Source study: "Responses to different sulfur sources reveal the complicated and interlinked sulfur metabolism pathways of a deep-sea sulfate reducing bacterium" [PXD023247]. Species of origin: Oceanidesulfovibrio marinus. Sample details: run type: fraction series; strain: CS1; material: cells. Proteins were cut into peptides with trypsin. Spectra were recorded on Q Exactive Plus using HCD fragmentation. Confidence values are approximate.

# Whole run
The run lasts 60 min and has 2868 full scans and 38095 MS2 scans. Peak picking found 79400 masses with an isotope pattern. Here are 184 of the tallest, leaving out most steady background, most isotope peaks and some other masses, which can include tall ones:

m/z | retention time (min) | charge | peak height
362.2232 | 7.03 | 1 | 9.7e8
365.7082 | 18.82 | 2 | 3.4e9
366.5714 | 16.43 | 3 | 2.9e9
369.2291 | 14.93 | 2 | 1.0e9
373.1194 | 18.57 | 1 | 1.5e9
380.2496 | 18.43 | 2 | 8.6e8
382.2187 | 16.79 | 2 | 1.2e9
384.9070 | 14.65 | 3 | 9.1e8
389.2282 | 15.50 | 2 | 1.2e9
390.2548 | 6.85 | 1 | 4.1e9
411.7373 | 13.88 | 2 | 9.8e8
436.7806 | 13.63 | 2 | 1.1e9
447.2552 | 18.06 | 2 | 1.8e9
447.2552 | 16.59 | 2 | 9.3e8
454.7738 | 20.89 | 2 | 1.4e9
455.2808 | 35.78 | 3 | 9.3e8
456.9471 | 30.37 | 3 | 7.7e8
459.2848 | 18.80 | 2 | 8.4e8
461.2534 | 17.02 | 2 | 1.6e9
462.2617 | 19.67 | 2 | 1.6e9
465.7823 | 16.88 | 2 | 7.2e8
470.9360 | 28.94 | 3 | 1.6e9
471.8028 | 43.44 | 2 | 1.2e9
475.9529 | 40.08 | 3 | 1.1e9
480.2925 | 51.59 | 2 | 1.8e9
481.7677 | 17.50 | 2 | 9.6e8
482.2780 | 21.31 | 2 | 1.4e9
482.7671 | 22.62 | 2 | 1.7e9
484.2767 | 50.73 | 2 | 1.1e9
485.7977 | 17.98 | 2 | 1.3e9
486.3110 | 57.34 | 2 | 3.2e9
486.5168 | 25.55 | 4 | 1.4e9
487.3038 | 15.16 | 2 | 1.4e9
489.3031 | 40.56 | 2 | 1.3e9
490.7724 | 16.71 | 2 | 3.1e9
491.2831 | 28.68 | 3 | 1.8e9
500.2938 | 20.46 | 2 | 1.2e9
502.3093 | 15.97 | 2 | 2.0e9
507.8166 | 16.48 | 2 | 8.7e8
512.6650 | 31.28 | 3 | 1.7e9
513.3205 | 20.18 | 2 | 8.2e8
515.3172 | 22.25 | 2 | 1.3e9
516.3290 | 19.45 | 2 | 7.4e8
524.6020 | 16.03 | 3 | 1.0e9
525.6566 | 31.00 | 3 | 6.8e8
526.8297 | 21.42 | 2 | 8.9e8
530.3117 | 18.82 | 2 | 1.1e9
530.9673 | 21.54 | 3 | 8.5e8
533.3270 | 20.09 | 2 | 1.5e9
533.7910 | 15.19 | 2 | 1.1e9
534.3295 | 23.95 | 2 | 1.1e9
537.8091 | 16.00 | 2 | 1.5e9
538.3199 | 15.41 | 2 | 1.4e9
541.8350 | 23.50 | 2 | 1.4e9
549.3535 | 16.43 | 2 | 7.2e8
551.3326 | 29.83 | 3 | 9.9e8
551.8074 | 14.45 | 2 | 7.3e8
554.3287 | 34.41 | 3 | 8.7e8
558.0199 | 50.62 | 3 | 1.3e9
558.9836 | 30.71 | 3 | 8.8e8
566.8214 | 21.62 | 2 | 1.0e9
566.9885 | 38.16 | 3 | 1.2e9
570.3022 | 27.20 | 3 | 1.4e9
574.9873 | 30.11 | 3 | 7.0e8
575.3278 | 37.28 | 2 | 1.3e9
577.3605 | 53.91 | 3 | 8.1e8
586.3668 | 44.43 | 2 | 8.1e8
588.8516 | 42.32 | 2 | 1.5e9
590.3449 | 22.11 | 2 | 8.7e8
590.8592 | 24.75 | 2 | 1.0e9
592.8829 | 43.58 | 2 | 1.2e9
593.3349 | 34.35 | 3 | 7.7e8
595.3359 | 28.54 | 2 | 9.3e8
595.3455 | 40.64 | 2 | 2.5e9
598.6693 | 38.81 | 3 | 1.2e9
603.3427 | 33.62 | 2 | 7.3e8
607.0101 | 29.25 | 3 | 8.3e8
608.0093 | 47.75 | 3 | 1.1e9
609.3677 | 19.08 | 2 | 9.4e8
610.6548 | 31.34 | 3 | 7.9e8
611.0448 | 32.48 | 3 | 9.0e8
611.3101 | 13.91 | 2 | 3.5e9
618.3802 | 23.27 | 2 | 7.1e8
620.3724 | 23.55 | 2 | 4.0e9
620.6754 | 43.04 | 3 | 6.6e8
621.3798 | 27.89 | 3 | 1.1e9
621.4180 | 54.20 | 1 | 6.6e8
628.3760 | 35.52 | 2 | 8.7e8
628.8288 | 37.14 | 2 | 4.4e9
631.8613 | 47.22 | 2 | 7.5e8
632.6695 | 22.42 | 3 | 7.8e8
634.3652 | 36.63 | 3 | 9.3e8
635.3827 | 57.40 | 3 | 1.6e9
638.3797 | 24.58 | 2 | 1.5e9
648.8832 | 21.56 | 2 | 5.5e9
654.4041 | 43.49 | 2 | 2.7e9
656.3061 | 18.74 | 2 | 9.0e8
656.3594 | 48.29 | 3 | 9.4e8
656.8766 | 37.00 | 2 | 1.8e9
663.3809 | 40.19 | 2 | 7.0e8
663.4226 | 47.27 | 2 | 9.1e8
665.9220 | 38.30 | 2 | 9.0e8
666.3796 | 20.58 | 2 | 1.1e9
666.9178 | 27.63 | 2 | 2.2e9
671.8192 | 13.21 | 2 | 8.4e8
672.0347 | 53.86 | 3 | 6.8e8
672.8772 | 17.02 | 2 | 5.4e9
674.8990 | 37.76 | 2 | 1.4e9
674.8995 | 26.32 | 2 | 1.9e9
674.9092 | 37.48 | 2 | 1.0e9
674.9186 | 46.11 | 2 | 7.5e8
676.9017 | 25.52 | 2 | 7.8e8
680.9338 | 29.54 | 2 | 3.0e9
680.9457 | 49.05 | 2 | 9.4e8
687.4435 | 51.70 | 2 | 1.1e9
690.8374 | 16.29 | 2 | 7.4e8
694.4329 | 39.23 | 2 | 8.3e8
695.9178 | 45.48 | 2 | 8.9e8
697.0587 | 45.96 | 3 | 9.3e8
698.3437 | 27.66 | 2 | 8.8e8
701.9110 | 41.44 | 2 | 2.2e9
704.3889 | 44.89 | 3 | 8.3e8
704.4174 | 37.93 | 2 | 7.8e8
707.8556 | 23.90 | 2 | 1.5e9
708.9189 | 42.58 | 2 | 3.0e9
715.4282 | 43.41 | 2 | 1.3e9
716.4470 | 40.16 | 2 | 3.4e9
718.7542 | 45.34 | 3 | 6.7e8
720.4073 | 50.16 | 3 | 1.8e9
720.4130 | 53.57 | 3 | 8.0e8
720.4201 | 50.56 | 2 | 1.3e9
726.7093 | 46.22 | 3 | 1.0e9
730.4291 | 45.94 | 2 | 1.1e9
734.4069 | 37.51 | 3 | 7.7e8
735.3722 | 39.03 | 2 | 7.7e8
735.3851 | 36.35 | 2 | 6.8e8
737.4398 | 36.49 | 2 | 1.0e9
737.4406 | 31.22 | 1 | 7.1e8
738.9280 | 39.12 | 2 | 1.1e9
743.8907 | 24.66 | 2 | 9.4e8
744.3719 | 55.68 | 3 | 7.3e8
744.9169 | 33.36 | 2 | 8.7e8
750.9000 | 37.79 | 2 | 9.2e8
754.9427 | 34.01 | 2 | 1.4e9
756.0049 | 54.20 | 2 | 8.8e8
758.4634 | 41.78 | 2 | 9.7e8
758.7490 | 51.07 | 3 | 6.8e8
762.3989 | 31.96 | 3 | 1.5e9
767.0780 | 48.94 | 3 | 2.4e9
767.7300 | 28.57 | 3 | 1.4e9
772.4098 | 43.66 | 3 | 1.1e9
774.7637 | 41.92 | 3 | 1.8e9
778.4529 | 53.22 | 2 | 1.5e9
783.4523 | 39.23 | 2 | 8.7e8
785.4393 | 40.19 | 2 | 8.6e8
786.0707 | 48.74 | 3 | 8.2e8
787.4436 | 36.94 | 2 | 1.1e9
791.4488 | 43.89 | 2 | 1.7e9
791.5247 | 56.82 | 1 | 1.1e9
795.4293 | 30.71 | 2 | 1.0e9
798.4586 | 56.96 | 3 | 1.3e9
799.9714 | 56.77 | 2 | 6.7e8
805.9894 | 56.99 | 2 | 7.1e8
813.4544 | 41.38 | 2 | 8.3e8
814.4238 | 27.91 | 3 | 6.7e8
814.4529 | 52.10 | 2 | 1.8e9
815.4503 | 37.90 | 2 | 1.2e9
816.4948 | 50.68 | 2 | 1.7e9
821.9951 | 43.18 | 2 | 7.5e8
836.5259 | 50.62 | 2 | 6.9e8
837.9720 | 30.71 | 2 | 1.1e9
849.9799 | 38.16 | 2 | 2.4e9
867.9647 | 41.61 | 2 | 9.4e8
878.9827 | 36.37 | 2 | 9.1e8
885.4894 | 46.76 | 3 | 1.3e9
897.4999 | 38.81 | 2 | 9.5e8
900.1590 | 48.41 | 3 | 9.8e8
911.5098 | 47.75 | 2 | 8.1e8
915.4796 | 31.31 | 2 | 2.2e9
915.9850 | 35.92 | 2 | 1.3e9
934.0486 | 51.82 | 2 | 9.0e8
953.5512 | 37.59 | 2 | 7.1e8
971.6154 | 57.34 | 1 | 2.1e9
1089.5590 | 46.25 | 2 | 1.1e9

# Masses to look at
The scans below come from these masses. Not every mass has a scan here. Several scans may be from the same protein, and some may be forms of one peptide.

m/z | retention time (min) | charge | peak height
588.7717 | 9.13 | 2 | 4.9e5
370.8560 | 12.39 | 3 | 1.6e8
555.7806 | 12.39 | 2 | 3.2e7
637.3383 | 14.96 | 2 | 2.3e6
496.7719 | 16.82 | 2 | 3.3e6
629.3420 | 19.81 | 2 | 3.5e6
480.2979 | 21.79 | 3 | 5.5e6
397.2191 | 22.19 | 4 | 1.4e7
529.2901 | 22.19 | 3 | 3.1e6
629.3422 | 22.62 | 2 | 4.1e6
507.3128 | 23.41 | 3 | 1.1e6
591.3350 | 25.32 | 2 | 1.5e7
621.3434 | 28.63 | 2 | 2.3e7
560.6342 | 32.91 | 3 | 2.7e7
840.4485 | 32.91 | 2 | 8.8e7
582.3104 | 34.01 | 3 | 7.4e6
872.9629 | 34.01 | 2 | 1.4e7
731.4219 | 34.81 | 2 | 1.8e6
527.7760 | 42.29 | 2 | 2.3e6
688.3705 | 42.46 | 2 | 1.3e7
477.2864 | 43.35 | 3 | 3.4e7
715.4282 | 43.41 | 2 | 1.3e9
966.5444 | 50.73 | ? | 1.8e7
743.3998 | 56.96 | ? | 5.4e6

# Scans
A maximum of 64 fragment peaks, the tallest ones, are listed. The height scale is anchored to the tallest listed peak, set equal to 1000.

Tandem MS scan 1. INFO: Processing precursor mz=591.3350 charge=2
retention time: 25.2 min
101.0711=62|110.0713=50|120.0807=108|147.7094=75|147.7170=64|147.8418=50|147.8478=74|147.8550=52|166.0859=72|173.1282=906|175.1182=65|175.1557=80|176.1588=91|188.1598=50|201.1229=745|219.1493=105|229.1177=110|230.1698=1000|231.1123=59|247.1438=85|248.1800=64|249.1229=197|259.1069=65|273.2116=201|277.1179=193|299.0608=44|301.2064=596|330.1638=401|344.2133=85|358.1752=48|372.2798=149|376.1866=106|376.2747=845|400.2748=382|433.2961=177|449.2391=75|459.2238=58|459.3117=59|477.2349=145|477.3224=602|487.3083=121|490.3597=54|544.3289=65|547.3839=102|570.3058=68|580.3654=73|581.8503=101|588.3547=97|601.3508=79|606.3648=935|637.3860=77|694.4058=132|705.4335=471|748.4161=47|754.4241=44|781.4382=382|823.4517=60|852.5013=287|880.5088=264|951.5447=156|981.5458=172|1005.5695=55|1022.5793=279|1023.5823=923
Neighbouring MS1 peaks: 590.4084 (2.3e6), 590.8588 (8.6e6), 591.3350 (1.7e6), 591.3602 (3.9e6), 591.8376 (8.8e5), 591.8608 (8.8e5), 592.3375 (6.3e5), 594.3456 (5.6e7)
Peptide: TVEFVETK(+229.16)
Confidence: confident
Peak identities: 230.17 -> cleaved tag | 606.36 -> y3 | 173.13 -> a2 | 376.27 -> y1 | 201.12 -> b2 | 477.32 -> y2 | 705.43 -> y4 | 330.16 -> b3 | 852.50 -> y5 | 249.12 -> int EF-CO | 277.12 -> int EF | 981.55 -> y6 | 477.23 -> b4 | 229.12 -> int VE | 120.08 -> Imm-F | 376.19 -> int VEF | 219.15 -> int FV-CO | 588.35 -> y3-H2O | 247.14 -> int FV | 344.21 -> y4-H2O++ | 449.24 -> a4 | 259.11 -> int EF-H2O | 459.31 -> y2-H2O | 459.22 -> b4-H2O | 358.18 -> int VEF-H2O

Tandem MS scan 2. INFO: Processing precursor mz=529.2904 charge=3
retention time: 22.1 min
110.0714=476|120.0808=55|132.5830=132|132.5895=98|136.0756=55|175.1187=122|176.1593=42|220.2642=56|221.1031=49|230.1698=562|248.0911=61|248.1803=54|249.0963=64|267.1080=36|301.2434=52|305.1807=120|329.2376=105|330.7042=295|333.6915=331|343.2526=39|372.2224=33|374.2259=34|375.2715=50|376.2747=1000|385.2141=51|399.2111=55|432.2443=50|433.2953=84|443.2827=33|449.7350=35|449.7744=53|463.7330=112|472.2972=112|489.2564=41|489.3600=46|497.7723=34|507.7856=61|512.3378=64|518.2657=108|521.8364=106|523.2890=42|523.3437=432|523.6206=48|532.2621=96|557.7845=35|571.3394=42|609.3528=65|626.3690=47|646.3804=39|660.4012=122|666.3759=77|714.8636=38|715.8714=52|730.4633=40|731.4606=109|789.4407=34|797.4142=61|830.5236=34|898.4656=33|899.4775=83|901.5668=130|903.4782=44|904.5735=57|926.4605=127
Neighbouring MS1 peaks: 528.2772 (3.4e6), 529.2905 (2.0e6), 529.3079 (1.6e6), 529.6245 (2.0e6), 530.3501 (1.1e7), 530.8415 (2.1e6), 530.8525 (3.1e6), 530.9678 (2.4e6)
Peptide: (+229.16)-LEHGMEHFK(+229.16)
Confidence: confident
Peak identities: 376.27 -> y1 | 230.17 -> cleaved tag | 110.07 -> Imm-H | 523.34 -> y2 | 333.69 -> b4++ | 330.70 -> y3++ | 926.46 -> b6 | 660.40 -> y3 | 305.18 -> b3++ | 472.30 -> b2 | 463.73 -> b6++ | 532.26 -> b7++ | 666.38 -> b4 | 609.35 -> b3 | 249.10 -> int EH-H2O | 797.41 -> b5 | 399.21 -> b5++ | 120.08 -> Imm-F | 523.62 -> parent-H2O+++ isotope | 523.29 -> parent-H2O+++ | 489.26 -> y6++ | 343.25 -> b1 | 267.11 -> int EH | 557.78 -> y7++ | 789.44 -> y4 | 898.47 -> a6

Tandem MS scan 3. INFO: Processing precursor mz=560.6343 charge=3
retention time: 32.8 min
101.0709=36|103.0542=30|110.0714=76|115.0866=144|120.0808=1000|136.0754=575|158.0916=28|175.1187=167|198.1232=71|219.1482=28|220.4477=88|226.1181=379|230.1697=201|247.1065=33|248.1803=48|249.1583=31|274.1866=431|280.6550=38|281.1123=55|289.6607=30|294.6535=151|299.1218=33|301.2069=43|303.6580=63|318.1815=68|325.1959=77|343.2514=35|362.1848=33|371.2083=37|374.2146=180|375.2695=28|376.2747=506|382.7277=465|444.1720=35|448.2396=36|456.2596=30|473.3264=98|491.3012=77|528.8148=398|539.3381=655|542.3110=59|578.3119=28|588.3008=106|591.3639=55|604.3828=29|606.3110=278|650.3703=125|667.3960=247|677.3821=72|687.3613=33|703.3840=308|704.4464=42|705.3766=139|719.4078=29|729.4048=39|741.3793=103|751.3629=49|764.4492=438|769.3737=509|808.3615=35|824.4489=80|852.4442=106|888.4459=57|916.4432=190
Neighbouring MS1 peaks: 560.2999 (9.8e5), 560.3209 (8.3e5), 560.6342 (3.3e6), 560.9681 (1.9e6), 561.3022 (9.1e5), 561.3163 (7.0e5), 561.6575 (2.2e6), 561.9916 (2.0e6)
Peptide: (+229.16)-AM(+15.99)GTYFPQYK(+229.16)
Confidence: confident
Peak identities: 120.08 -> Imm-F | 539.34 -> y2 | 136.08 -> Imm-Y | 769.37 -> b5 | 376.27 -> y1 | 382.73 -> y4++ | 764.45 -> y4 | 226.12 -> int PQ | 606.31 -> b4 | 667.40 -> y3 | 230.17 -> cleaved tag | 916.44 -> b6 | 374.21 -> y4-NH3++ | 705.38 -> b5-CH4SO | 650.37 -> y3-NH3 | 588.30 -> b4-H2O | 852.44 -> b6-CH4SO | 741.38 -> a5 | 198.12 -> int PQ-CO | 542.31 -> b4-CH4SO | 888.45 -> a6 | 751.36 -> b5-H2O | 301.21 -> b1 | 448.24 -> b2 | 101.07 -> Imm-Q | 456.26 -> y5++ | 578.31 -> a4

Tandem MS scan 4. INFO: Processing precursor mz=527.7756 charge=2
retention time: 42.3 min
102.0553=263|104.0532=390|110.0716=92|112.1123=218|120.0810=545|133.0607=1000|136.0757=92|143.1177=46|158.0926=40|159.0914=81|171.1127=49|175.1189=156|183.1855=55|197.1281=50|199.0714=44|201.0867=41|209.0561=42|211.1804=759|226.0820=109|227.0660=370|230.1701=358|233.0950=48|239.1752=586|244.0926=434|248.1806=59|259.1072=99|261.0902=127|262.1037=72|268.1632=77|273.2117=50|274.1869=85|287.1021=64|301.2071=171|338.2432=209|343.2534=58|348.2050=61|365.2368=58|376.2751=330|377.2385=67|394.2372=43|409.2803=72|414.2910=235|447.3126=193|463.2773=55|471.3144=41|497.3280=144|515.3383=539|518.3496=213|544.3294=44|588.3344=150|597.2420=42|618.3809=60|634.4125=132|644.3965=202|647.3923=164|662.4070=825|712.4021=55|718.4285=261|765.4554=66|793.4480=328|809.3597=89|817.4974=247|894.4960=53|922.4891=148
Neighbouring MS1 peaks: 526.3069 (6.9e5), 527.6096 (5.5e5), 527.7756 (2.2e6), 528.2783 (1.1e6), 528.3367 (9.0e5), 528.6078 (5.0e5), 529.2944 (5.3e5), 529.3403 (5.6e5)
Peptide: (+229.16)-ALTFMEN
Confidence: confident
Peak identities: 133.06 -> y1 | 662.41 -> b4 | 120.08 -> Imm-F | 515.34 -> b3 | 244.09 -> y2-H2O | 104.05 -> Imm-M | 230.17 -> cleaved tag | 793.45 -> b5 | 102.06 -> Imm-E | 414.29 -> b2 | 644.40 -> b4-H2O | 301.21 -> b1 | 922.49 -> b6 | 497.33 -> b3-H2O | 634.41 -> a4 | 261.09 -> int ME | 262.10 -> y2 | 765.46 -> a5 | 894.50 -> a6 | 273.21 -> a1 | 233.10 -> int ME-CO

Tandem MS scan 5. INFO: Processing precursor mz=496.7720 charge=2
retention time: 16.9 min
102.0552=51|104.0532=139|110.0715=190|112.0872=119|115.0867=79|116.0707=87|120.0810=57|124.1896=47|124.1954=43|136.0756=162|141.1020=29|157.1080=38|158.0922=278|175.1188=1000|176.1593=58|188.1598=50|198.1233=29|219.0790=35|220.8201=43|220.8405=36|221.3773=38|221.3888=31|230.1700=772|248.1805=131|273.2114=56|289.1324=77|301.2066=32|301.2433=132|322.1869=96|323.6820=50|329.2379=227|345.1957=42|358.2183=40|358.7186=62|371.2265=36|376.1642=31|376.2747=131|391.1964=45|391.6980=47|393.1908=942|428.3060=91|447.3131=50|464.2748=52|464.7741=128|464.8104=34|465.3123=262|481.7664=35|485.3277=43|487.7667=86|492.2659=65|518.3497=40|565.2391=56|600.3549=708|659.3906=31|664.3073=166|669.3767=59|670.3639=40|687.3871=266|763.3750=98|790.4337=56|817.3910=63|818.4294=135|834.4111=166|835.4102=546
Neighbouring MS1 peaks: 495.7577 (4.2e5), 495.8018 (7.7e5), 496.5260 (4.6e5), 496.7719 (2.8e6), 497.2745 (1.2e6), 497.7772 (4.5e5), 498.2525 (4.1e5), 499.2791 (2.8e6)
Peptide: (+229.16)-VVGDSMR
Confidence: confident
Peak identities: 175.12 -> y1 | 393.19 -> y3 | 230.17 -> cleaved tag | 600.35 -> b4 | 158.09 -> y1-NH3 | 687.39 -> b5 | 329.24 -> b1 | 664.31 -> y6 | 104.05 -> Imm-M | 818.43 -> b6 | 301.24 -> a1 | 112.09 -> Imm-R-NH3 | 428.31 -> b2 | 487.77 -> parent-H2O++ | 289.13 -> y2-NH3 | 669.38 -> b5-H2O | 790.43 -> a6 | 565.24 -> y5 | 485.33 -> b3 | 157.11 -> y1-H2O | 219.08 -> int SM | 376.16 -> y3-NH3 | 659.39 -> a5

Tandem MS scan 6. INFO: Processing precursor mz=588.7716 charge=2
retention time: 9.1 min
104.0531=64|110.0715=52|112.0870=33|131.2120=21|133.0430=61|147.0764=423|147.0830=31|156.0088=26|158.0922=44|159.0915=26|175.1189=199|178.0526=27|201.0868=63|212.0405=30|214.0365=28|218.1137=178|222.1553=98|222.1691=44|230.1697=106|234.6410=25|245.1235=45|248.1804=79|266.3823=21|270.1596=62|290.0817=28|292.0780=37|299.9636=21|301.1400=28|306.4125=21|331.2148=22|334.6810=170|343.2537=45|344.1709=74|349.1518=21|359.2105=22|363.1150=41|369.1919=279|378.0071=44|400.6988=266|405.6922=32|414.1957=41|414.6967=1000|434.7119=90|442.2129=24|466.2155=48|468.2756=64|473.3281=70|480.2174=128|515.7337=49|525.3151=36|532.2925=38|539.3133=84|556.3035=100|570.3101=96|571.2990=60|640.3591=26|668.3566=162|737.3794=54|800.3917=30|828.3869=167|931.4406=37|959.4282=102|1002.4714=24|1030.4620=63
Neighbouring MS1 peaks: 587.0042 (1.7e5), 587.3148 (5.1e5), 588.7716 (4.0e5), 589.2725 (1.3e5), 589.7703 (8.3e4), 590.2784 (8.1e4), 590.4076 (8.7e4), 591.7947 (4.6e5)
Peptide: (+229.16)-THAEC(+57.02)MAQ
Confidence: confident
Peak identities: 414.70 -> b5++ | 147.08 -> y1 | 218.11 -> y2 | 334.68 -> b4++ | 828.39 -> b5 | 668.36 -> b4 | 480.22 -> b6++ | 230.17 -> cleaved tag | 959.43 -> b6 | 539.31 -> b3 | 468.28 -> b2 | 104.05 -> Imm-M | 1030.46 -> b7 | 201.09 -> y2-NH3 | 133.04 -> Imm-C(cam) | 110.07 -> Imm-H | 515.73 -> b7++ | 363.12 -> int C(+57.02)MA | 292.08 -> int C(+57.02)M | 405.69 -> b5-H2O++ | 800.39 -> a5 | 290.08 -> int EC(+57.02) | 640.36 -> a4 | 1002.47 -> a7 | 331.21 -> b1 | 349.15 -> y3

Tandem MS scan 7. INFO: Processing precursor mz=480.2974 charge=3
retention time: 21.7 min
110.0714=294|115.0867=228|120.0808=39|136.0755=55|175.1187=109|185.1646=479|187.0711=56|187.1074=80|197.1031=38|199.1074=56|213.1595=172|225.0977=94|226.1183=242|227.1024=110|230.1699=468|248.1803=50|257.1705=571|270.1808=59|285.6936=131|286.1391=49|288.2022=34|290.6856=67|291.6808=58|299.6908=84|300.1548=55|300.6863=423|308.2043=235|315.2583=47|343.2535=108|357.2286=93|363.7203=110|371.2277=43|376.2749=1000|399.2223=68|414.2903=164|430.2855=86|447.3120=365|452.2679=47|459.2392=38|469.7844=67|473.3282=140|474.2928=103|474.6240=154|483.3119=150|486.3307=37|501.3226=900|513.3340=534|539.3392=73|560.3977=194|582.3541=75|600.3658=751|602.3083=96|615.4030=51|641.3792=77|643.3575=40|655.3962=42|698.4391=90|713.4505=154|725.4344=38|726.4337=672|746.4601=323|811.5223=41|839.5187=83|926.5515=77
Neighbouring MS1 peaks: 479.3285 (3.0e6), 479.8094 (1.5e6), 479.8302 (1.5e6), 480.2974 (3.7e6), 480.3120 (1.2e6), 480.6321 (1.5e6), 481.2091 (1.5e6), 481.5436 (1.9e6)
Peptide: (+229.16)-IASPQISHK(+229.16)
Confidence: confident
Peak identities: 376.27 -> y1 | 501.32 -> b3 | 600.37 -> y3 | 726.43 -> b5 | 257.17 -> y2++ | 513.33 -> y2 | 230.17 -> cleaved tag | 300.69 -> y3++ | 110.07 -> Imm-H | 226.12 -> int PQ | 414.29 -> b2 | 713.45 -> y4 | 474.62 -> parent-NH3+++ | 483.31 -> b3-H2O | 473.33 -> a3 | 343.25 -> b1 | 474.29 -> parent-H2O+++ | 225.10 -> int SH | 357.23 -> y4++ | 698.44 -> a5 | 839.52 -> b6 | 926.55 -> b7 | 582.35 -> y3-H2O | 469.78 -> y6++ | 291.68 -> y3-H2O++ | 315.26 -> a1 | 811.52 -> a6 | 197.10 -> int SH-CO

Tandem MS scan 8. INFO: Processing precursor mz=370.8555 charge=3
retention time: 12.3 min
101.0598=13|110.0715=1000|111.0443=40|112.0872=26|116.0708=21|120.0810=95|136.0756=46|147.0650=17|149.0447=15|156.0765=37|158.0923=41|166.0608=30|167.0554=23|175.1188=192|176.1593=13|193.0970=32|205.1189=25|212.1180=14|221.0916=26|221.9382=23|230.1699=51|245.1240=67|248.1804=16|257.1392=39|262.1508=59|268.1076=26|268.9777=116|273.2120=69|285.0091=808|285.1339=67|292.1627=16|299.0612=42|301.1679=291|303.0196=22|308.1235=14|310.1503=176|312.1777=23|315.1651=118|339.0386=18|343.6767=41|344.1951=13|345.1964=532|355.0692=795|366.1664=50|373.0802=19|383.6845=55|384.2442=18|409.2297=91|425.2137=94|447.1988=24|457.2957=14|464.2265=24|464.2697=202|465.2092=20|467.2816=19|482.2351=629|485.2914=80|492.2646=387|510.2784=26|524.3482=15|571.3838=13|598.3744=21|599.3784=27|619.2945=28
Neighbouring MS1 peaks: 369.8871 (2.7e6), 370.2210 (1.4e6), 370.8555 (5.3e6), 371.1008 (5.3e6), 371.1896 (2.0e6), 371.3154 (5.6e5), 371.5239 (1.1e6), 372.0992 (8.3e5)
Peptide: (+229.16)-DFHGYSR
Confidence: confident
Peak identities: 110.07 -> Imm-H | 482.24 -> y4 | 345.20 -> b1 | 492.26 -> b2 | 464.27 -> a2 | 175.12 -> y1 | 310.15 -> y5++ | 315.17 -> b3++ | 120.08 -> Imm-F | 425.21 -> y3 | 245.12 -> y2-NH3 | 285.13 -> int FH | 262.15 -> y2 | 383.68 -> y6++ | 230.17 -> cleaved tag | 136.08 -> Imm-Y | 158.09 -> y1-NH3 | 343.68 -> b4++ | 257.14 -> int FH-CO | 193.10 -> int GY-CO | 619.29 -> y5 | 221.09 -> int GY | 112.09 -> Imm-R-NH3 | 464.23 -> y4-H2O | 465.21 -> y4-NH3 | 308.12 -> int GYS

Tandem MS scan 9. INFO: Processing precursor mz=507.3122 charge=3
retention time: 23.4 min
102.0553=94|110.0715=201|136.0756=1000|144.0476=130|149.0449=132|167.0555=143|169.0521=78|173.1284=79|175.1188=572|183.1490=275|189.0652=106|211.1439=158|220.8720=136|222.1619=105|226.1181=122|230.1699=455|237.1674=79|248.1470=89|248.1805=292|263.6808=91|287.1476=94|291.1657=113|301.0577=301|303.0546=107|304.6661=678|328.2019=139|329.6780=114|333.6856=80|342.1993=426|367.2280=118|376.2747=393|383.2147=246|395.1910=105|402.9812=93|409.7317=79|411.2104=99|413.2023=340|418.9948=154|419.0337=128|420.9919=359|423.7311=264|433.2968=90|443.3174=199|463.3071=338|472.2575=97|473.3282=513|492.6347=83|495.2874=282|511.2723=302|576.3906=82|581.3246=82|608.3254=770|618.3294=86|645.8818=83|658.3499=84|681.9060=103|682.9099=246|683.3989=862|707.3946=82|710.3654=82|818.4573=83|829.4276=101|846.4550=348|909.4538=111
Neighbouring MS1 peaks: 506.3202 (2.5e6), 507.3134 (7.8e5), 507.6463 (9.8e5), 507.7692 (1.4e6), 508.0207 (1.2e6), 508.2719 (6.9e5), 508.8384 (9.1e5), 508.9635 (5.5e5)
Peptide: (+229.16)-TGETLSLGK(+229.16)R
Confidence: doubtful
Peak identities: 175.12 -> y1 | 230.17 -> cleaved tag | 102.06 -> Imm-E | 618.33 -> b4 | 818.46 -> b6

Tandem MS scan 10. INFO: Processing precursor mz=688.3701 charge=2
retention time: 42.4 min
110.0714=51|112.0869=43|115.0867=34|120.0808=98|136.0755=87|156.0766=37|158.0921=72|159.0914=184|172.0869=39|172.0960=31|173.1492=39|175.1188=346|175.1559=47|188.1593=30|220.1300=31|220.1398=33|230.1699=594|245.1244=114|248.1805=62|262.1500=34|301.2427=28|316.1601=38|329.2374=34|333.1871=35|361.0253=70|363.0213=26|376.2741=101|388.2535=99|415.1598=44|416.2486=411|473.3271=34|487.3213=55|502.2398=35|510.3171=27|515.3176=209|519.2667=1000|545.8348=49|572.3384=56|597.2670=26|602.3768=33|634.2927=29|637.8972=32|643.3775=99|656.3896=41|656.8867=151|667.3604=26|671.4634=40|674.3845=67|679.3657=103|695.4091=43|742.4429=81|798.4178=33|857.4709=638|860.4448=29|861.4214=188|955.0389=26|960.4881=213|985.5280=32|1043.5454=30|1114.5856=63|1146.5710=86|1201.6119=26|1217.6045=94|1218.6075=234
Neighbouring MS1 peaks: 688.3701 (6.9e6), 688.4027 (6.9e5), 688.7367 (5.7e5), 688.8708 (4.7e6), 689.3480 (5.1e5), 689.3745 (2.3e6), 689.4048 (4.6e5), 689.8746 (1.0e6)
Peptide: (+229.16)-WVGAVDWASR
Confidence: confident
Peak identities: 519.27 -> y4 | 857.47 -> b6 | 230.17 -> cleaved tag | 416.25 -> b1 | 175.12 -> y1 | 960.49 -> y9 | 515.32 -> b2 | 861.42 -> y8 | 159.09 -> Imm-W | 245.12 -> y2-NH3 | 679.37 -> parent-H2O++ | 643.38 -> b4 | 388.25 -> a1 | 742.44 -> b5 | 158.09 -> y1-NH3 | 1114.59 -> b8 | 572.34 -> b3 | 487.32 -> a2 | 112.09 -> Imm-R-NH3 | 316.16 -> y3-NH3 | 502.24 -> y4-NH3 | 333.19 -> y3 | 262.15 -> y2 | 1043.55 -> b7 | 634.29 -> y5 | 1201.61 -> b9

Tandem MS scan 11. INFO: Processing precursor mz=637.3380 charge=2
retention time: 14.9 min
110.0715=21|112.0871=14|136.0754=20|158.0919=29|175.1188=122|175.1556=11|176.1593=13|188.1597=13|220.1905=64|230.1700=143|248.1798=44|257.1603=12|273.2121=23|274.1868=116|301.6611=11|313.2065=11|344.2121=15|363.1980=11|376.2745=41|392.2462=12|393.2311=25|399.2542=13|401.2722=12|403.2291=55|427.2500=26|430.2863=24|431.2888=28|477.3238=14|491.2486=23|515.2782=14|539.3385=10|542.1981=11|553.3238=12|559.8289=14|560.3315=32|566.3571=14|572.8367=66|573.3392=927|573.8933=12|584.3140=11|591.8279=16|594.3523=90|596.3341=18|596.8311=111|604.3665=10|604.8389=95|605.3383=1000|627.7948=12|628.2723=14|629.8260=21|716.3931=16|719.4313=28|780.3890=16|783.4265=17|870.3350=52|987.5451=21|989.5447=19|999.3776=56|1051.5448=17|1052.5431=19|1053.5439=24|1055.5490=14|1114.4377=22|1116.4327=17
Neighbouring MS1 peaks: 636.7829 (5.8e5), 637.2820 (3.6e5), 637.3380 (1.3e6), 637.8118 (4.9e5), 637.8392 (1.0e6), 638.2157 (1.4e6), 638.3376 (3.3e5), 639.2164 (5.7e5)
Peptide: (+229.16)-GGM(+15.99)PM(+15.99)YK(+229.16)
Confidence: fairly confident
Peak identities: 605.34 -> parent-CH4SO++ | 230.17 -> cleaved tag | 376.27 -> y1 | 719.43 -> y4-CH4SO | 427.25 -> b3-CH4SO | 491.25 -> b3 | 136.08 -> Imm-Y | 783.43 -> y4 | 344.21 -> b2 | 539.34 -> y2

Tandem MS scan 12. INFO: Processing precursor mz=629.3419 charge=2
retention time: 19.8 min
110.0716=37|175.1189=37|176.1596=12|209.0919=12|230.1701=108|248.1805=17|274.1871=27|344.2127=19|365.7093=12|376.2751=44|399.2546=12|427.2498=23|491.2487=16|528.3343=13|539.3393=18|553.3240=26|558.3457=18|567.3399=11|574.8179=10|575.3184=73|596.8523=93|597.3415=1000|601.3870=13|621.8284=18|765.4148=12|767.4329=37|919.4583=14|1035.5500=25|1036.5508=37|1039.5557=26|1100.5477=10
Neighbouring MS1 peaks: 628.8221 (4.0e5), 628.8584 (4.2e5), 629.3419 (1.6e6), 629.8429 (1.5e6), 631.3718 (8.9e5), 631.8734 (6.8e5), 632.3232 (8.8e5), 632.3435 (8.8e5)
Against scan 11, the neutral mass is about 15.99 Da lighter. Recurring here: that scan's b2, b3, y1 and y2. Shifted by that mass: that scan's y4 to 767.43.
Peptide: (+229.16)-GGM(+15.99)PMYK(+229.16)
Confidence: fairly confident
Peak identities: 597.34 -> parent-CH4SO++ | 230.17 -> cleaved tag | 376.28 -> y1 | 767.43 -> y4 | 427.25 -> b3-CH4SO | 344.21 -> b2 | 539.34 -> y2 | 491.25 -> b3

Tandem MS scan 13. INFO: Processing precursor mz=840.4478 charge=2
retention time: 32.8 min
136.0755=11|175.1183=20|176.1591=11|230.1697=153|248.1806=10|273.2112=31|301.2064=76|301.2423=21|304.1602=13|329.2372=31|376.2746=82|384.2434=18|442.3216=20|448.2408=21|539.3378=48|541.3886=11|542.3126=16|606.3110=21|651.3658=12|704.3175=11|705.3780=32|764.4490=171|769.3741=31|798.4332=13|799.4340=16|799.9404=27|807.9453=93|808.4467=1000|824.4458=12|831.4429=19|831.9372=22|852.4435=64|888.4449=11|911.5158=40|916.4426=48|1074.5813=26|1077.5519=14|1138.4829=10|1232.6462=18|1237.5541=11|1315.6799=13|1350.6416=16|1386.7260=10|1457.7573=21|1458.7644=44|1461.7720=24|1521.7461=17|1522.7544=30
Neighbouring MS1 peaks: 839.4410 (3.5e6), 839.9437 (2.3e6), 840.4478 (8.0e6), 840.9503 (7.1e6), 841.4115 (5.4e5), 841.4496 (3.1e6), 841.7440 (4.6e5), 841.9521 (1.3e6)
Same neutral mass as scan 3, in a different charge state and at about the same time. Shared peaks include scan 3's b1, b2, b4, b5, b6, y1, y2 and y4.
Peptide: (+229.16)-AM(+15.99)GTYFPQYK(+229.16)
Confidence: confident
Peak identities: 808.45 -> parent-CH4SO++ | 764.45 -> y4 | 230.17 -> cleaved tag | 376.27 -> y1 | 301.21 -> b1 | 852.44 -> b6-CH4SO | 539.34 -> y2 | 916.44 -> b6 | 911.52 -> y5 | 705.38 -> b5-CH4SO | 273.21 -> a1 | 769.37 -> b5 | 1074.58 -> y6 | 831.94 -> parent-NH3++ | 606.31 -> b4 | 448.24 -> b2 | 831.44 -> parent-H2O++ | 384.24 -> b2-CH4SO | 1232.65 -> y8 | 542.31 -> b4-CH4SO | 1077.55 -> b8-CH4SO | 1315.68 -> y9-CH4SO | 888.44 -> a6 | 136.08 -> Imm-Y

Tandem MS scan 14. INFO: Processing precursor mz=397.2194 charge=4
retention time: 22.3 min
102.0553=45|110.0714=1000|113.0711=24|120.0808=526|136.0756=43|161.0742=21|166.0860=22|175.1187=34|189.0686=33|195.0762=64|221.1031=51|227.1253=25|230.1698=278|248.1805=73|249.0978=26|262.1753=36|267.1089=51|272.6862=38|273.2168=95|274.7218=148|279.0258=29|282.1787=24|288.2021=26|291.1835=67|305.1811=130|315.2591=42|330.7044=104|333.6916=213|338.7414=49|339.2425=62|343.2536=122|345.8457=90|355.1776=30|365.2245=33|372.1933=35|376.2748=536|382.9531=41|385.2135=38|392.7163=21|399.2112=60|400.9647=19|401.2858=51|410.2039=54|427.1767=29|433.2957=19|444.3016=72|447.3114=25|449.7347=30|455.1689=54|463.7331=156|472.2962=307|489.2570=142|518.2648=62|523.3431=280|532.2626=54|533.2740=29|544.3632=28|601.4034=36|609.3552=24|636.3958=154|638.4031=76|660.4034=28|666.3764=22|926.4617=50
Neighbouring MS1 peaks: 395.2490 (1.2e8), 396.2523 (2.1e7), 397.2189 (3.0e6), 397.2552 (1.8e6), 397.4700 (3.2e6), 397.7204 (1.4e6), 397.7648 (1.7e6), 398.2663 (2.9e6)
Same neutral mass as scan 2, in a different charge state and at about the same time. The peaks in common include scan 2's b6, b6++, b7++, y1, y2, y3, y3++ and y6++.
Peptide: (+229.16)-LEHGMEHFK(+229.16)
Confidence: confident
Peak identities: 110.07 -> Imm-H | 376.27 -> y1 | 120.08 -> Imm-F | 472.30 -> b2 | 523.34 -> y2 | 230.17 -> cleaved tag | 333.69 -> b4++ | 463.73 -> b6++ | 489.26 -> y6++ | 305.18 -> b3++ | 343.25 -> b1 | 330.70 -> y3++ | 444.30 -> a2 | 399.21 -> b5++ | 455.17 -> int EHGM | 532.26 -> b7++ | 267.11 -> int EH | 926.46 -> b6 | 102.06 -> Imm-E | 315.26 -> a1 | 262.18 -> y2++ | 372.19 -> y7+++ | 189.07 -> int GM | 355.18 -> b7+++ | 660.40 -> y3 | 249.10 -> int EH-H2O | 609.36 -> b3 | 666.38 -> b4 | 392.72 -> parent-H2O++++ | 161.07 -> int GM-CO

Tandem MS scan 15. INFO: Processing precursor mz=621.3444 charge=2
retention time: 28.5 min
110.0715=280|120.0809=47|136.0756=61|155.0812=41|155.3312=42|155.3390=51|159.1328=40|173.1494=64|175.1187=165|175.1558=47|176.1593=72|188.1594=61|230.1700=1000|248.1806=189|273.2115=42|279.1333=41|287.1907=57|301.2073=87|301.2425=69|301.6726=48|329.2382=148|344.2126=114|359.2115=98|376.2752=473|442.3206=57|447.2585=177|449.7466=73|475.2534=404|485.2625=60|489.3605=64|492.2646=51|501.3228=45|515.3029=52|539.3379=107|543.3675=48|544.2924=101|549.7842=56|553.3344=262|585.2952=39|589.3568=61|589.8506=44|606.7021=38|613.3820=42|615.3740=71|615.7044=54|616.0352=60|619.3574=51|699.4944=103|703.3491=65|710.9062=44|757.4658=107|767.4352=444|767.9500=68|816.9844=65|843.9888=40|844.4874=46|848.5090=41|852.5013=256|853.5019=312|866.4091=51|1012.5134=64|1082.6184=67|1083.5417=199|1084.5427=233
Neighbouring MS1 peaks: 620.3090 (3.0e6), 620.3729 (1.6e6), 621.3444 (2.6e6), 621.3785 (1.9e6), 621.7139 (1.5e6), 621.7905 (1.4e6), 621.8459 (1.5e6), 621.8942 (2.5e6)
Compared with scan 12, this peptide measures about 16.00 Da lighter. The peaks in common include that scan's b2, y1, y2 and y4. Shifted by that mass: that scan's b3 to 475.25.
Peptide: (+229.16)-GGMPMYK(+229.16)
Confidence: confident
Peak identities: 230.17 -> cleaved tag | 376.28 -> y1 | 767.44 -> y4 | 475.25 -> b3 | 447.26 -> a3 | 344.21 -> b2 | 539.34 -> y2 | 703.35 -> b5 | 136.08 -> Imm-Y | 287.19 -> b1 | 866.41 -> b6

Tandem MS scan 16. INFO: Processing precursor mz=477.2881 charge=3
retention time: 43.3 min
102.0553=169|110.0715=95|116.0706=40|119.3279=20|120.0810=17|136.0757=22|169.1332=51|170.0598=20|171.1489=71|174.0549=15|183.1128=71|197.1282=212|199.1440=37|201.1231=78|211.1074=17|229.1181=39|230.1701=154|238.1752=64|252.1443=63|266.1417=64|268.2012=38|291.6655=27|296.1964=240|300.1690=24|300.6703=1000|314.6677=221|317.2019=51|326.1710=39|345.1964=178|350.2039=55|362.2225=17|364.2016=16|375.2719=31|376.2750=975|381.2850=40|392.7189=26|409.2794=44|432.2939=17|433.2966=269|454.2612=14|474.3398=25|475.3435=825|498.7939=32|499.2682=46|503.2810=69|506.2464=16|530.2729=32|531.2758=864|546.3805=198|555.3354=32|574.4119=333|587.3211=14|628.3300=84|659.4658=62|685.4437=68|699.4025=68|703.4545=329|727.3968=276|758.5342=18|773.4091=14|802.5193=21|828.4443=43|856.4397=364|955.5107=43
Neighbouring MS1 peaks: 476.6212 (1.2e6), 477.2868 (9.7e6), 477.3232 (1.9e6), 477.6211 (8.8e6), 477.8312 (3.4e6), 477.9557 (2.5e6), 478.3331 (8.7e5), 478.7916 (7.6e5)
Peptide: (+229.16)-DWPVEVVK(+229.16)
Confidence: confident
Peak identities: 376.28 -> y1 | 531.28 -> b2 | 475.34 -> y2 | 856.44 -> b5 | 574.41 -> y3 | 703.45 -> y4 | 727.40 -> b4 | 197.13 -> int PV | 345.20 -> b1 | 102.06 -> Imm-E | 230.17 -> cleaved tag | 628.33 -> b3 | 201.12 -> int VE-CO | 171.15 -> int VV-CO | 503.28 -> a2 | 699.40 -> a4 | 685.44 -> y4-H2O | 238.18 -> y2++ | 317.20 -> a1 | 169.13 -> int PV-CO | 828.44 -> a5 | 955.51 -> b6 | 326.17 -> int PVE | 229.12 -> int VE | 199.14 -> int VV | 802.52 -> y5 | 211.11 -> int VE-H2O

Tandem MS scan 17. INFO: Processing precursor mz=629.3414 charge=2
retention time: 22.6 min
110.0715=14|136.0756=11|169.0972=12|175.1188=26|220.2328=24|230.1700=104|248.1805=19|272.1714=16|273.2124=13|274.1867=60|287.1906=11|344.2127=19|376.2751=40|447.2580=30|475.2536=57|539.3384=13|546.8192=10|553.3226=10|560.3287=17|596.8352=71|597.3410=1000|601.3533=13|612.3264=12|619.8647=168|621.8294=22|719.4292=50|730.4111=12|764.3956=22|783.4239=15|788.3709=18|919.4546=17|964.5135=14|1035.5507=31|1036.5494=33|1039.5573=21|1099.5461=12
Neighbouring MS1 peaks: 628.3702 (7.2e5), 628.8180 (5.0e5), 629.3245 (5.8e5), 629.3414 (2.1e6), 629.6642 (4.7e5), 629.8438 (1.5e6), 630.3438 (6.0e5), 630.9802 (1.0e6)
The same precursor as scan 12, but 3 min later. A modification may sit on another residue here, which would move the fragments between the two sites. Shared peaks include that scan's b2, y1 and y2.
Peptide: (+229.16)-GGMPM(+15.99)YK(+229.16)
Confidence: fairly confident
Peak identities: 597.34 -> parent-CH4SO++ | 230.17 -> cleaved tag | 475.25 -> b3 | 719.43 -> y4-CH4SO | 376.28 -> y1 | 447.26 -> a3 | 344.21 -> b2 | 783.42 -> y4 | 539.34 -> y2 | 136.08 -> Imm-Y | 287.19 -> b1

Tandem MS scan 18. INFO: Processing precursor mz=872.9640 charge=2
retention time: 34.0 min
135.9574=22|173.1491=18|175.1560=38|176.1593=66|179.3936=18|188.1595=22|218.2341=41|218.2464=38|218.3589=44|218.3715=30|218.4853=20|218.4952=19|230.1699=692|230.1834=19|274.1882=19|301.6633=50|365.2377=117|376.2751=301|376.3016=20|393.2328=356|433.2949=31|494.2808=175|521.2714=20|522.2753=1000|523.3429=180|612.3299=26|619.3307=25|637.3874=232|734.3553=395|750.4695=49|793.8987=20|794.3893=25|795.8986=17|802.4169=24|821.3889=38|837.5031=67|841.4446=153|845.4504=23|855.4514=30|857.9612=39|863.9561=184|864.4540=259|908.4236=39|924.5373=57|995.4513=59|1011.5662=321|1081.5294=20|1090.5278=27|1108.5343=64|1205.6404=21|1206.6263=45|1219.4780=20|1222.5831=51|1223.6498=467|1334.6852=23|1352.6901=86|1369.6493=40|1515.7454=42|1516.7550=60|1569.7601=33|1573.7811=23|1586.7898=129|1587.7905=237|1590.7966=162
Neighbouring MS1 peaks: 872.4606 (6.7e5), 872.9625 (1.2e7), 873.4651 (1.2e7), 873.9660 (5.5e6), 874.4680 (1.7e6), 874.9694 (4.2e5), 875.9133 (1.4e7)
Peptide: (+229.16)-YEPDSSSINFK(+229.16)
Confidence: confident
Peak identities: 522.28 -> b2 | 230.17 -> cleaved tag | 1223.65 -> y9 | 734.36 -> b4 | 393.23 -> b1 | 1011.57 -> y7 | 376.28 -> y1 | 864.45 -> parent-NH3++ | 637.39 -> y3 | 863.96 -> parent-H2O++ | 523.34 -> y2 | 494.28 -> a2 | 365.24 -> a1 | 1352.69 -> y10 | 837.50 -> y5 | 1108.53 -> b8 | 995.45 -> b7 | 924.54 -> y6 | 1222.58 -> b9 | 750.47 -> y4 | 1206.63 -> y9-NH3 | 1369.65 -> b10 | 908.42 -> b6 | 821.39 -> b5 | 1090.53 -> b8-H2O | 612.33 -> y9++ | 619.33 -> b3 | 1334.69 -> y10-H2O | 1205.64 -> y9-H2O

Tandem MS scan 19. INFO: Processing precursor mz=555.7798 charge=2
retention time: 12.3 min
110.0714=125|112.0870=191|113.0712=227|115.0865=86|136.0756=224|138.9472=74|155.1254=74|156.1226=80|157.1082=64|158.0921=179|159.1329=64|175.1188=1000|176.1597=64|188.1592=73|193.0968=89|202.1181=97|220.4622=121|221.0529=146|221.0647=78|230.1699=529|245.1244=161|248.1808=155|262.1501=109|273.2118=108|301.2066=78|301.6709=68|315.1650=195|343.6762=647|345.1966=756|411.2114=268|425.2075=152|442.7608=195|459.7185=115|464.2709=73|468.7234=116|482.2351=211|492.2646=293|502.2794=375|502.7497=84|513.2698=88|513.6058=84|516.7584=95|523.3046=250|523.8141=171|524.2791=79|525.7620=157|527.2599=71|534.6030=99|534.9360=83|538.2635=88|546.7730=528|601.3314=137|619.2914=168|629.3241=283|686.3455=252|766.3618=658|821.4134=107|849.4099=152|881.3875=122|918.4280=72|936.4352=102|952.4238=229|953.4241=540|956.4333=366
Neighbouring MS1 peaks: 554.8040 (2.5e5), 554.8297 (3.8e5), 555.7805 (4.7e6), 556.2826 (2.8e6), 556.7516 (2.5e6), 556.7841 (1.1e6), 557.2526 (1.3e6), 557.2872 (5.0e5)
The same neutral mass as scan 8, at another charge and at about the same time. Shared peaks include that scan's b1, b2, b4++, y1, y2, y4 and y5.
Peptide: (+229.16)-DFHGYSR
Confidence: confident
Peak identities: 175.12 -> y1 | 345.20 -> b1 | 766.36 -> y6 | 343.68 -> b4++ | 230.17 -> cleaved tag | 546.77 -> parent-H2O++ | 492.26 -> b2 | 629.32 -> b3 | 686.35 -> b4 | 136.08 -> Imm-Y | 482.24 -> y4 | 112.09 -> Imm-R-NH3 | 158.09 -> y1-NH3 | 619.29 -> y5 | 245.12 -> y2-NH3 | 849.41 -> b5 | 601.33 -> a3 | 110.07 -> Imm-H | 468.72 -> b6++ | 459.72 -> b6-H2O++ | 262.15 -> y2 | 821.41 -> a5 | 936.44 -> b6 | 464.27 -> a2 | 918.43 -> b6-H2O | 157.11 -> y1-H2O

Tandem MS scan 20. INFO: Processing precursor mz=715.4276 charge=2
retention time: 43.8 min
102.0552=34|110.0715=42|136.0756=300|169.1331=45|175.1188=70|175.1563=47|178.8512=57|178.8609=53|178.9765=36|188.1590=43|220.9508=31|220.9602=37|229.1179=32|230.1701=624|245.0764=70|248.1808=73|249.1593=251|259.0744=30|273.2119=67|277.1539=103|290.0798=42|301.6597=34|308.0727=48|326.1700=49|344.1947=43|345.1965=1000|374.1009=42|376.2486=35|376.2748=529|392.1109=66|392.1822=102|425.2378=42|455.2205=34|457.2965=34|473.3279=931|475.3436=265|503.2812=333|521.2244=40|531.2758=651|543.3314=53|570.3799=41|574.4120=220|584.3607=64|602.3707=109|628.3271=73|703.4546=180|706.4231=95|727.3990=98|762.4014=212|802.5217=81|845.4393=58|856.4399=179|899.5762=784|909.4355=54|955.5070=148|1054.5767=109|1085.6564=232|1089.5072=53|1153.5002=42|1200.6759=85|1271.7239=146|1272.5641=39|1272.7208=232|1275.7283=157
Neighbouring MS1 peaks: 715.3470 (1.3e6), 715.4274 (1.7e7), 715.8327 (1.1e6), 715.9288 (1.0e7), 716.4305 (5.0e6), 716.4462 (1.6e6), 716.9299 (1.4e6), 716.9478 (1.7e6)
The same neutral mass as scan 16, at another charge and at about the same time. Recurring here: scan 16's b4, b5, b6, y1, y2, y3, y4 and y5.
Peptide: (+229.16)-DWPVEVVK(+229.16)
Confidence: confident
Peak identities: 345.20 -> b1 | 899.58 -> y6 | 531.28 -> b2 | 230.17 -> cleaved tag | 376.27 -> y1 | 503.28 -> a2 | 475.34 -> y2 | 1085.66 -> y7 | 574.41 -> y3 | 703.45 -> y4 | 856.44 -> b5 | 955.51 -> b6 | 1054.58 -> b7 | 727.40 -> b4 | 706.42 -> parent-H2O++ | 802.52 -> y5 | 628.33 -> b3 | 543.33 -> y7++ | 326.17 -> int PVE | 425.24 -> int PVEV | 102.06 -> Imm-E | 229.12 -> int VE

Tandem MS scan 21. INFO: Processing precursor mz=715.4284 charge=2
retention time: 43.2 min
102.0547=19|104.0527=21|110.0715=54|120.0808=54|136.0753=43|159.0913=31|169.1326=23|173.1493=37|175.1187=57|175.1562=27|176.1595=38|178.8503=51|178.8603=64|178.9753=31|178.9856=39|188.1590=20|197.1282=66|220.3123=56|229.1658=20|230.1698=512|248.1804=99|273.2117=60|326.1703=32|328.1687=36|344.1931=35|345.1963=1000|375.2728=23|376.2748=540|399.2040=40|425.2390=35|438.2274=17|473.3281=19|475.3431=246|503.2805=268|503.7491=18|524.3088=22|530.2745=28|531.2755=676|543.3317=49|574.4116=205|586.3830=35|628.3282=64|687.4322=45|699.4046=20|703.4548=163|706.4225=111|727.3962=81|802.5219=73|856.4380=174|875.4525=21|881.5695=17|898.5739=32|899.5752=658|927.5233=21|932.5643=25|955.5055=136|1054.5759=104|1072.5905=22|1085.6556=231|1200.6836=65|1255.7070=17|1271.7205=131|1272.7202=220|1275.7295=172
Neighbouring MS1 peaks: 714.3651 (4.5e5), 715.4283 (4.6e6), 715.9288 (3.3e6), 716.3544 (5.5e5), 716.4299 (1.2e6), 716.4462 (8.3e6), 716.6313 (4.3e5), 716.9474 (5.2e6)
Same neutral mass as scan 16, at another charge and at about the same time. The peaks in common include that scan's b4, b5, b6, y1, y2, y3, y4 and y5.
Peptide: (+229.16)-DWPVEVVK(+229.16)
Confidence: confident
Peak identities: 345.20 -> b1 | 531.28 -> b2 | 899.58 -> y6 | 376.27 -> y1 | 230.17 -> cleaved tag | 503.28 -> a2 | 475.34 -> y2 | 1085.66 -> y7 | 574.41 -> y3 | 856.44 -> b5 | 703.45 -> y4 | 955.51 -> b6 | 706.42 -> parent-H2O++ | 1054.58 -> b7 | 727.40 -> b4 | 802.52 -> y5 | 197.13 -> int PV | 628.33 -> b3 | 543.33 -> y7++ | 425.24 -> int PVEV | 326.17 -> int PVE | 159.09 -> Imm-W | 169.13 -> int PV-CO | 524.31 -> int PVEVV | 699.40 -> a4 | 102.05 -> Imm-E | 881.57 -> y6-H2O

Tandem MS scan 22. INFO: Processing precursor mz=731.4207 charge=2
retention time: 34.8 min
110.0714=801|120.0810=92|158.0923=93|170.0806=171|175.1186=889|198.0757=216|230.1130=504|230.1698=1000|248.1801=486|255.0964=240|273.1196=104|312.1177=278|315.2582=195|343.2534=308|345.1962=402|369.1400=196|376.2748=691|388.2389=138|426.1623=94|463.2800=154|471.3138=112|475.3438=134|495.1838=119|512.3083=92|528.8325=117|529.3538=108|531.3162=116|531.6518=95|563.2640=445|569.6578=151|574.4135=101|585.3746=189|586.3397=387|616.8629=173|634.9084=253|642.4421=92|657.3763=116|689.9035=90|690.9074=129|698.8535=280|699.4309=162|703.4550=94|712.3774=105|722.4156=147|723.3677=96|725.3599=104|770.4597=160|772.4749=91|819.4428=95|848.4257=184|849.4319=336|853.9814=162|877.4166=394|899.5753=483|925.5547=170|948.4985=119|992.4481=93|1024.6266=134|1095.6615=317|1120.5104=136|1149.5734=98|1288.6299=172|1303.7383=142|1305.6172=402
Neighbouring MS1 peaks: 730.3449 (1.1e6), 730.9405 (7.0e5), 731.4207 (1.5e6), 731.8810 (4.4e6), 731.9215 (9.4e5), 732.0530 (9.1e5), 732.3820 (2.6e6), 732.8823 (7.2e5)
Against scan 16, this peptide measures about 31.98 Da heavier. The peaks in common include that scan's b1, y1, y2, y3 and y4. Moved by the same mass: scan 16's b2 to 563.26.
Peptide: (+229.16)-DW(+31.99)PVEVVK(+229.16)
Confidence: fairly confident
Peak identities: 230.17 -> cleaved tag | 376.27 -> y1 | 899.58 -> y6 | 563.26 -> b2 | 345.20 -> b1 | 722.42 -> parent-H2O++ | 475.34 -> y2 | 574.41 -> y3 | 703.46 -> y4

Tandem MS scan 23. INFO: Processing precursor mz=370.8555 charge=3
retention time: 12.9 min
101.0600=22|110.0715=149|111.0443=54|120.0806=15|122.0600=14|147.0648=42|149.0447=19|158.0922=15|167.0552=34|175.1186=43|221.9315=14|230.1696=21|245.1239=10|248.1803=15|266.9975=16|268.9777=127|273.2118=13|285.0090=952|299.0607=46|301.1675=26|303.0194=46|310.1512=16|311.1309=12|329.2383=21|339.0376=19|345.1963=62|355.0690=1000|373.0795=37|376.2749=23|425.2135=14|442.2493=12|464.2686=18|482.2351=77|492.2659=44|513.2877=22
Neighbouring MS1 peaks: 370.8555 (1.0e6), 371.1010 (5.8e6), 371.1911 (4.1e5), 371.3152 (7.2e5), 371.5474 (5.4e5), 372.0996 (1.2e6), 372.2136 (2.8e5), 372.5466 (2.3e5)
Same precursor as scan 8. Recurring here: scan 8's b1, b2, y1, y3, y4 and y5++.
Peptide: (+229.16)-DFHGYSR
Confidence: confident
Peak identities: 110.07 -> Imm-H | 482.24 -> y4 | 345.20 -> b1 | 492.27 -> b2 | 175.12 -> y1 | 230.17 -> cleaved tag | 464.27 -> a2 | 310.15 -> y5++ | 120.08 -> Imm-F | 158.09 -> y1-NH3 | 425.21 -> y3 | 245.12 -> y2-NH3

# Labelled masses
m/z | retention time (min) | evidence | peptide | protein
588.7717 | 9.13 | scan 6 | (+229.16)-THAEC(+57.02)MAQ | Glycosyltransferase family 2 protein (A0ABX6NDV1)
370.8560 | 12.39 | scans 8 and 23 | (+229.16)-DFHGYSR | FprA family A-type flavoprotein (A0A6P1ZEH7)
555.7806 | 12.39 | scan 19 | (+229.16)-DFHGYSR | FprA family A-type flavoprotein (A0A6P1ZEH7)
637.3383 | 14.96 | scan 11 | (+229.16)-GGM(+15.99)PM(+15.99)YK(+229.16) | Glycosyltransferase family 2 protein (A0ABX6NDV1)
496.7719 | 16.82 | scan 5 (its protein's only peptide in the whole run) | (+229.16)-VVGDSMR | umuD (rests on one peptide)
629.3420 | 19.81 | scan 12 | (+229.16)-GGM(+15.99)PMYK(+229.16) | Glycosyltransferase family 2 protein (A0ABX6NDV1)
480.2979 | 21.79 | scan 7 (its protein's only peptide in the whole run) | (+229.16)-IASPQISHK(+229.16) | CoA-binding protein (A0ABX6NE19) (rests on one peptide)
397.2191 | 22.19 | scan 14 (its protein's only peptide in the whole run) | (+229.16)-LEHGMEHFK(+229.16) | MinD/ParA family protein (A0ABX6NI05) (rests on one peptide)
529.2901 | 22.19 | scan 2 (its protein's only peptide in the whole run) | (+229.16)-LEHGMEHFK(+229.16) | MinD/ParA family protein (A0ABX6NI05) (rests on one peptide)
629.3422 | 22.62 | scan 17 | (+229.16)-GGMPM(+15.99)YK(+229.16) | Glycosyltransferase family 2 protein (A0ABX6NDV1)
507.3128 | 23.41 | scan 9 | (+229.16)-TGETLSLGK(+229.16)R (only a guess) | FprA family A-type flavoprotein (A0A6P1ZEH7), if the peptide is right
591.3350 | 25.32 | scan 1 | TVEFVETK(+229.16) | FprA family A-type flavoprotein (A0A6P1ZEH7)
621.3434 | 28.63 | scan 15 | (+229.16)-GGMPMYK(+229.16) | Glycosyltransferase family 2 protein (A0ABX6NDV1)
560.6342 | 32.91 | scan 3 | (+229.16)-AM(+15.99)GTYFPQYK(+229.16) | FprA family A-type flavoprotein (A0A6P1ZEH7)
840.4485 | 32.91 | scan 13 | (+229.16)-AM(+15.99)GTYFPQYK(+229.16) | FprA family A-type flavoprotein (A0A6P1ZEH7)
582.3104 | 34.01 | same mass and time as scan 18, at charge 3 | (+229.16)-YEPDSSSINFK(+229.16) | Glycosyltransferase family 2 protein (A0ABX6NDV1)
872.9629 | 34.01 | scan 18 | (+229.16)-YEPDSSSINFK(+229.16) | Glycosyltransferase family 2 protein (A0ABX6NDV1)
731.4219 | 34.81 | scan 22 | (+229.16)-DW(+31.99)PVEVVK(+229.16) | FprA family A-type flavoprotein (A0A6P1ZEH7)
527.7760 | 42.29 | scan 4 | (+229.16)-ALTFMEN | Glycosyltransferase family 2 protein (A0ABX6NDV1)
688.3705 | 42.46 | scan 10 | (+229.16)-WVGAVDWASR | FprA family A-type flavoprotein (A0A6P1ZEH7)
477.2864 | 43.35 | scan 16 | (+229.16)-DWPVEVVK(+229.16) | FprA family A-type flavoprotein (A0A6P1ZEH7)
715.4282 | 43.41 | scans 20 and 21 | (+229.16)-DWPVEVVK(+229.16) | FprA family A-type flavoprotein (A0A6P1ZEH7)
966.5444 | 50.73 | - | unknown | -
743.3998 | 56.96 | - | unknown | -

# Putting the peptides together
- Scans 1, 3, 8, 10, 13, 16, 19, 20, 21, 22 and 23: 5 peptides of FprA family A-type flavoprotein (DQK91_13865, A0A6P1ZEH7). These scans cover residues 12-28, 110-127 and 138-145 of its 403 residues. Scan 9 may belong here too.
- Scans 4, 6, 11, 12, 15, 17 and 18: 4 peptides of Glycosyltransferase family 2 protein (E8L03_05495, A0ABX6NDV1). These scans cover residues 23-30, 129-135, 141-147 and 207-217 of its 260 residues.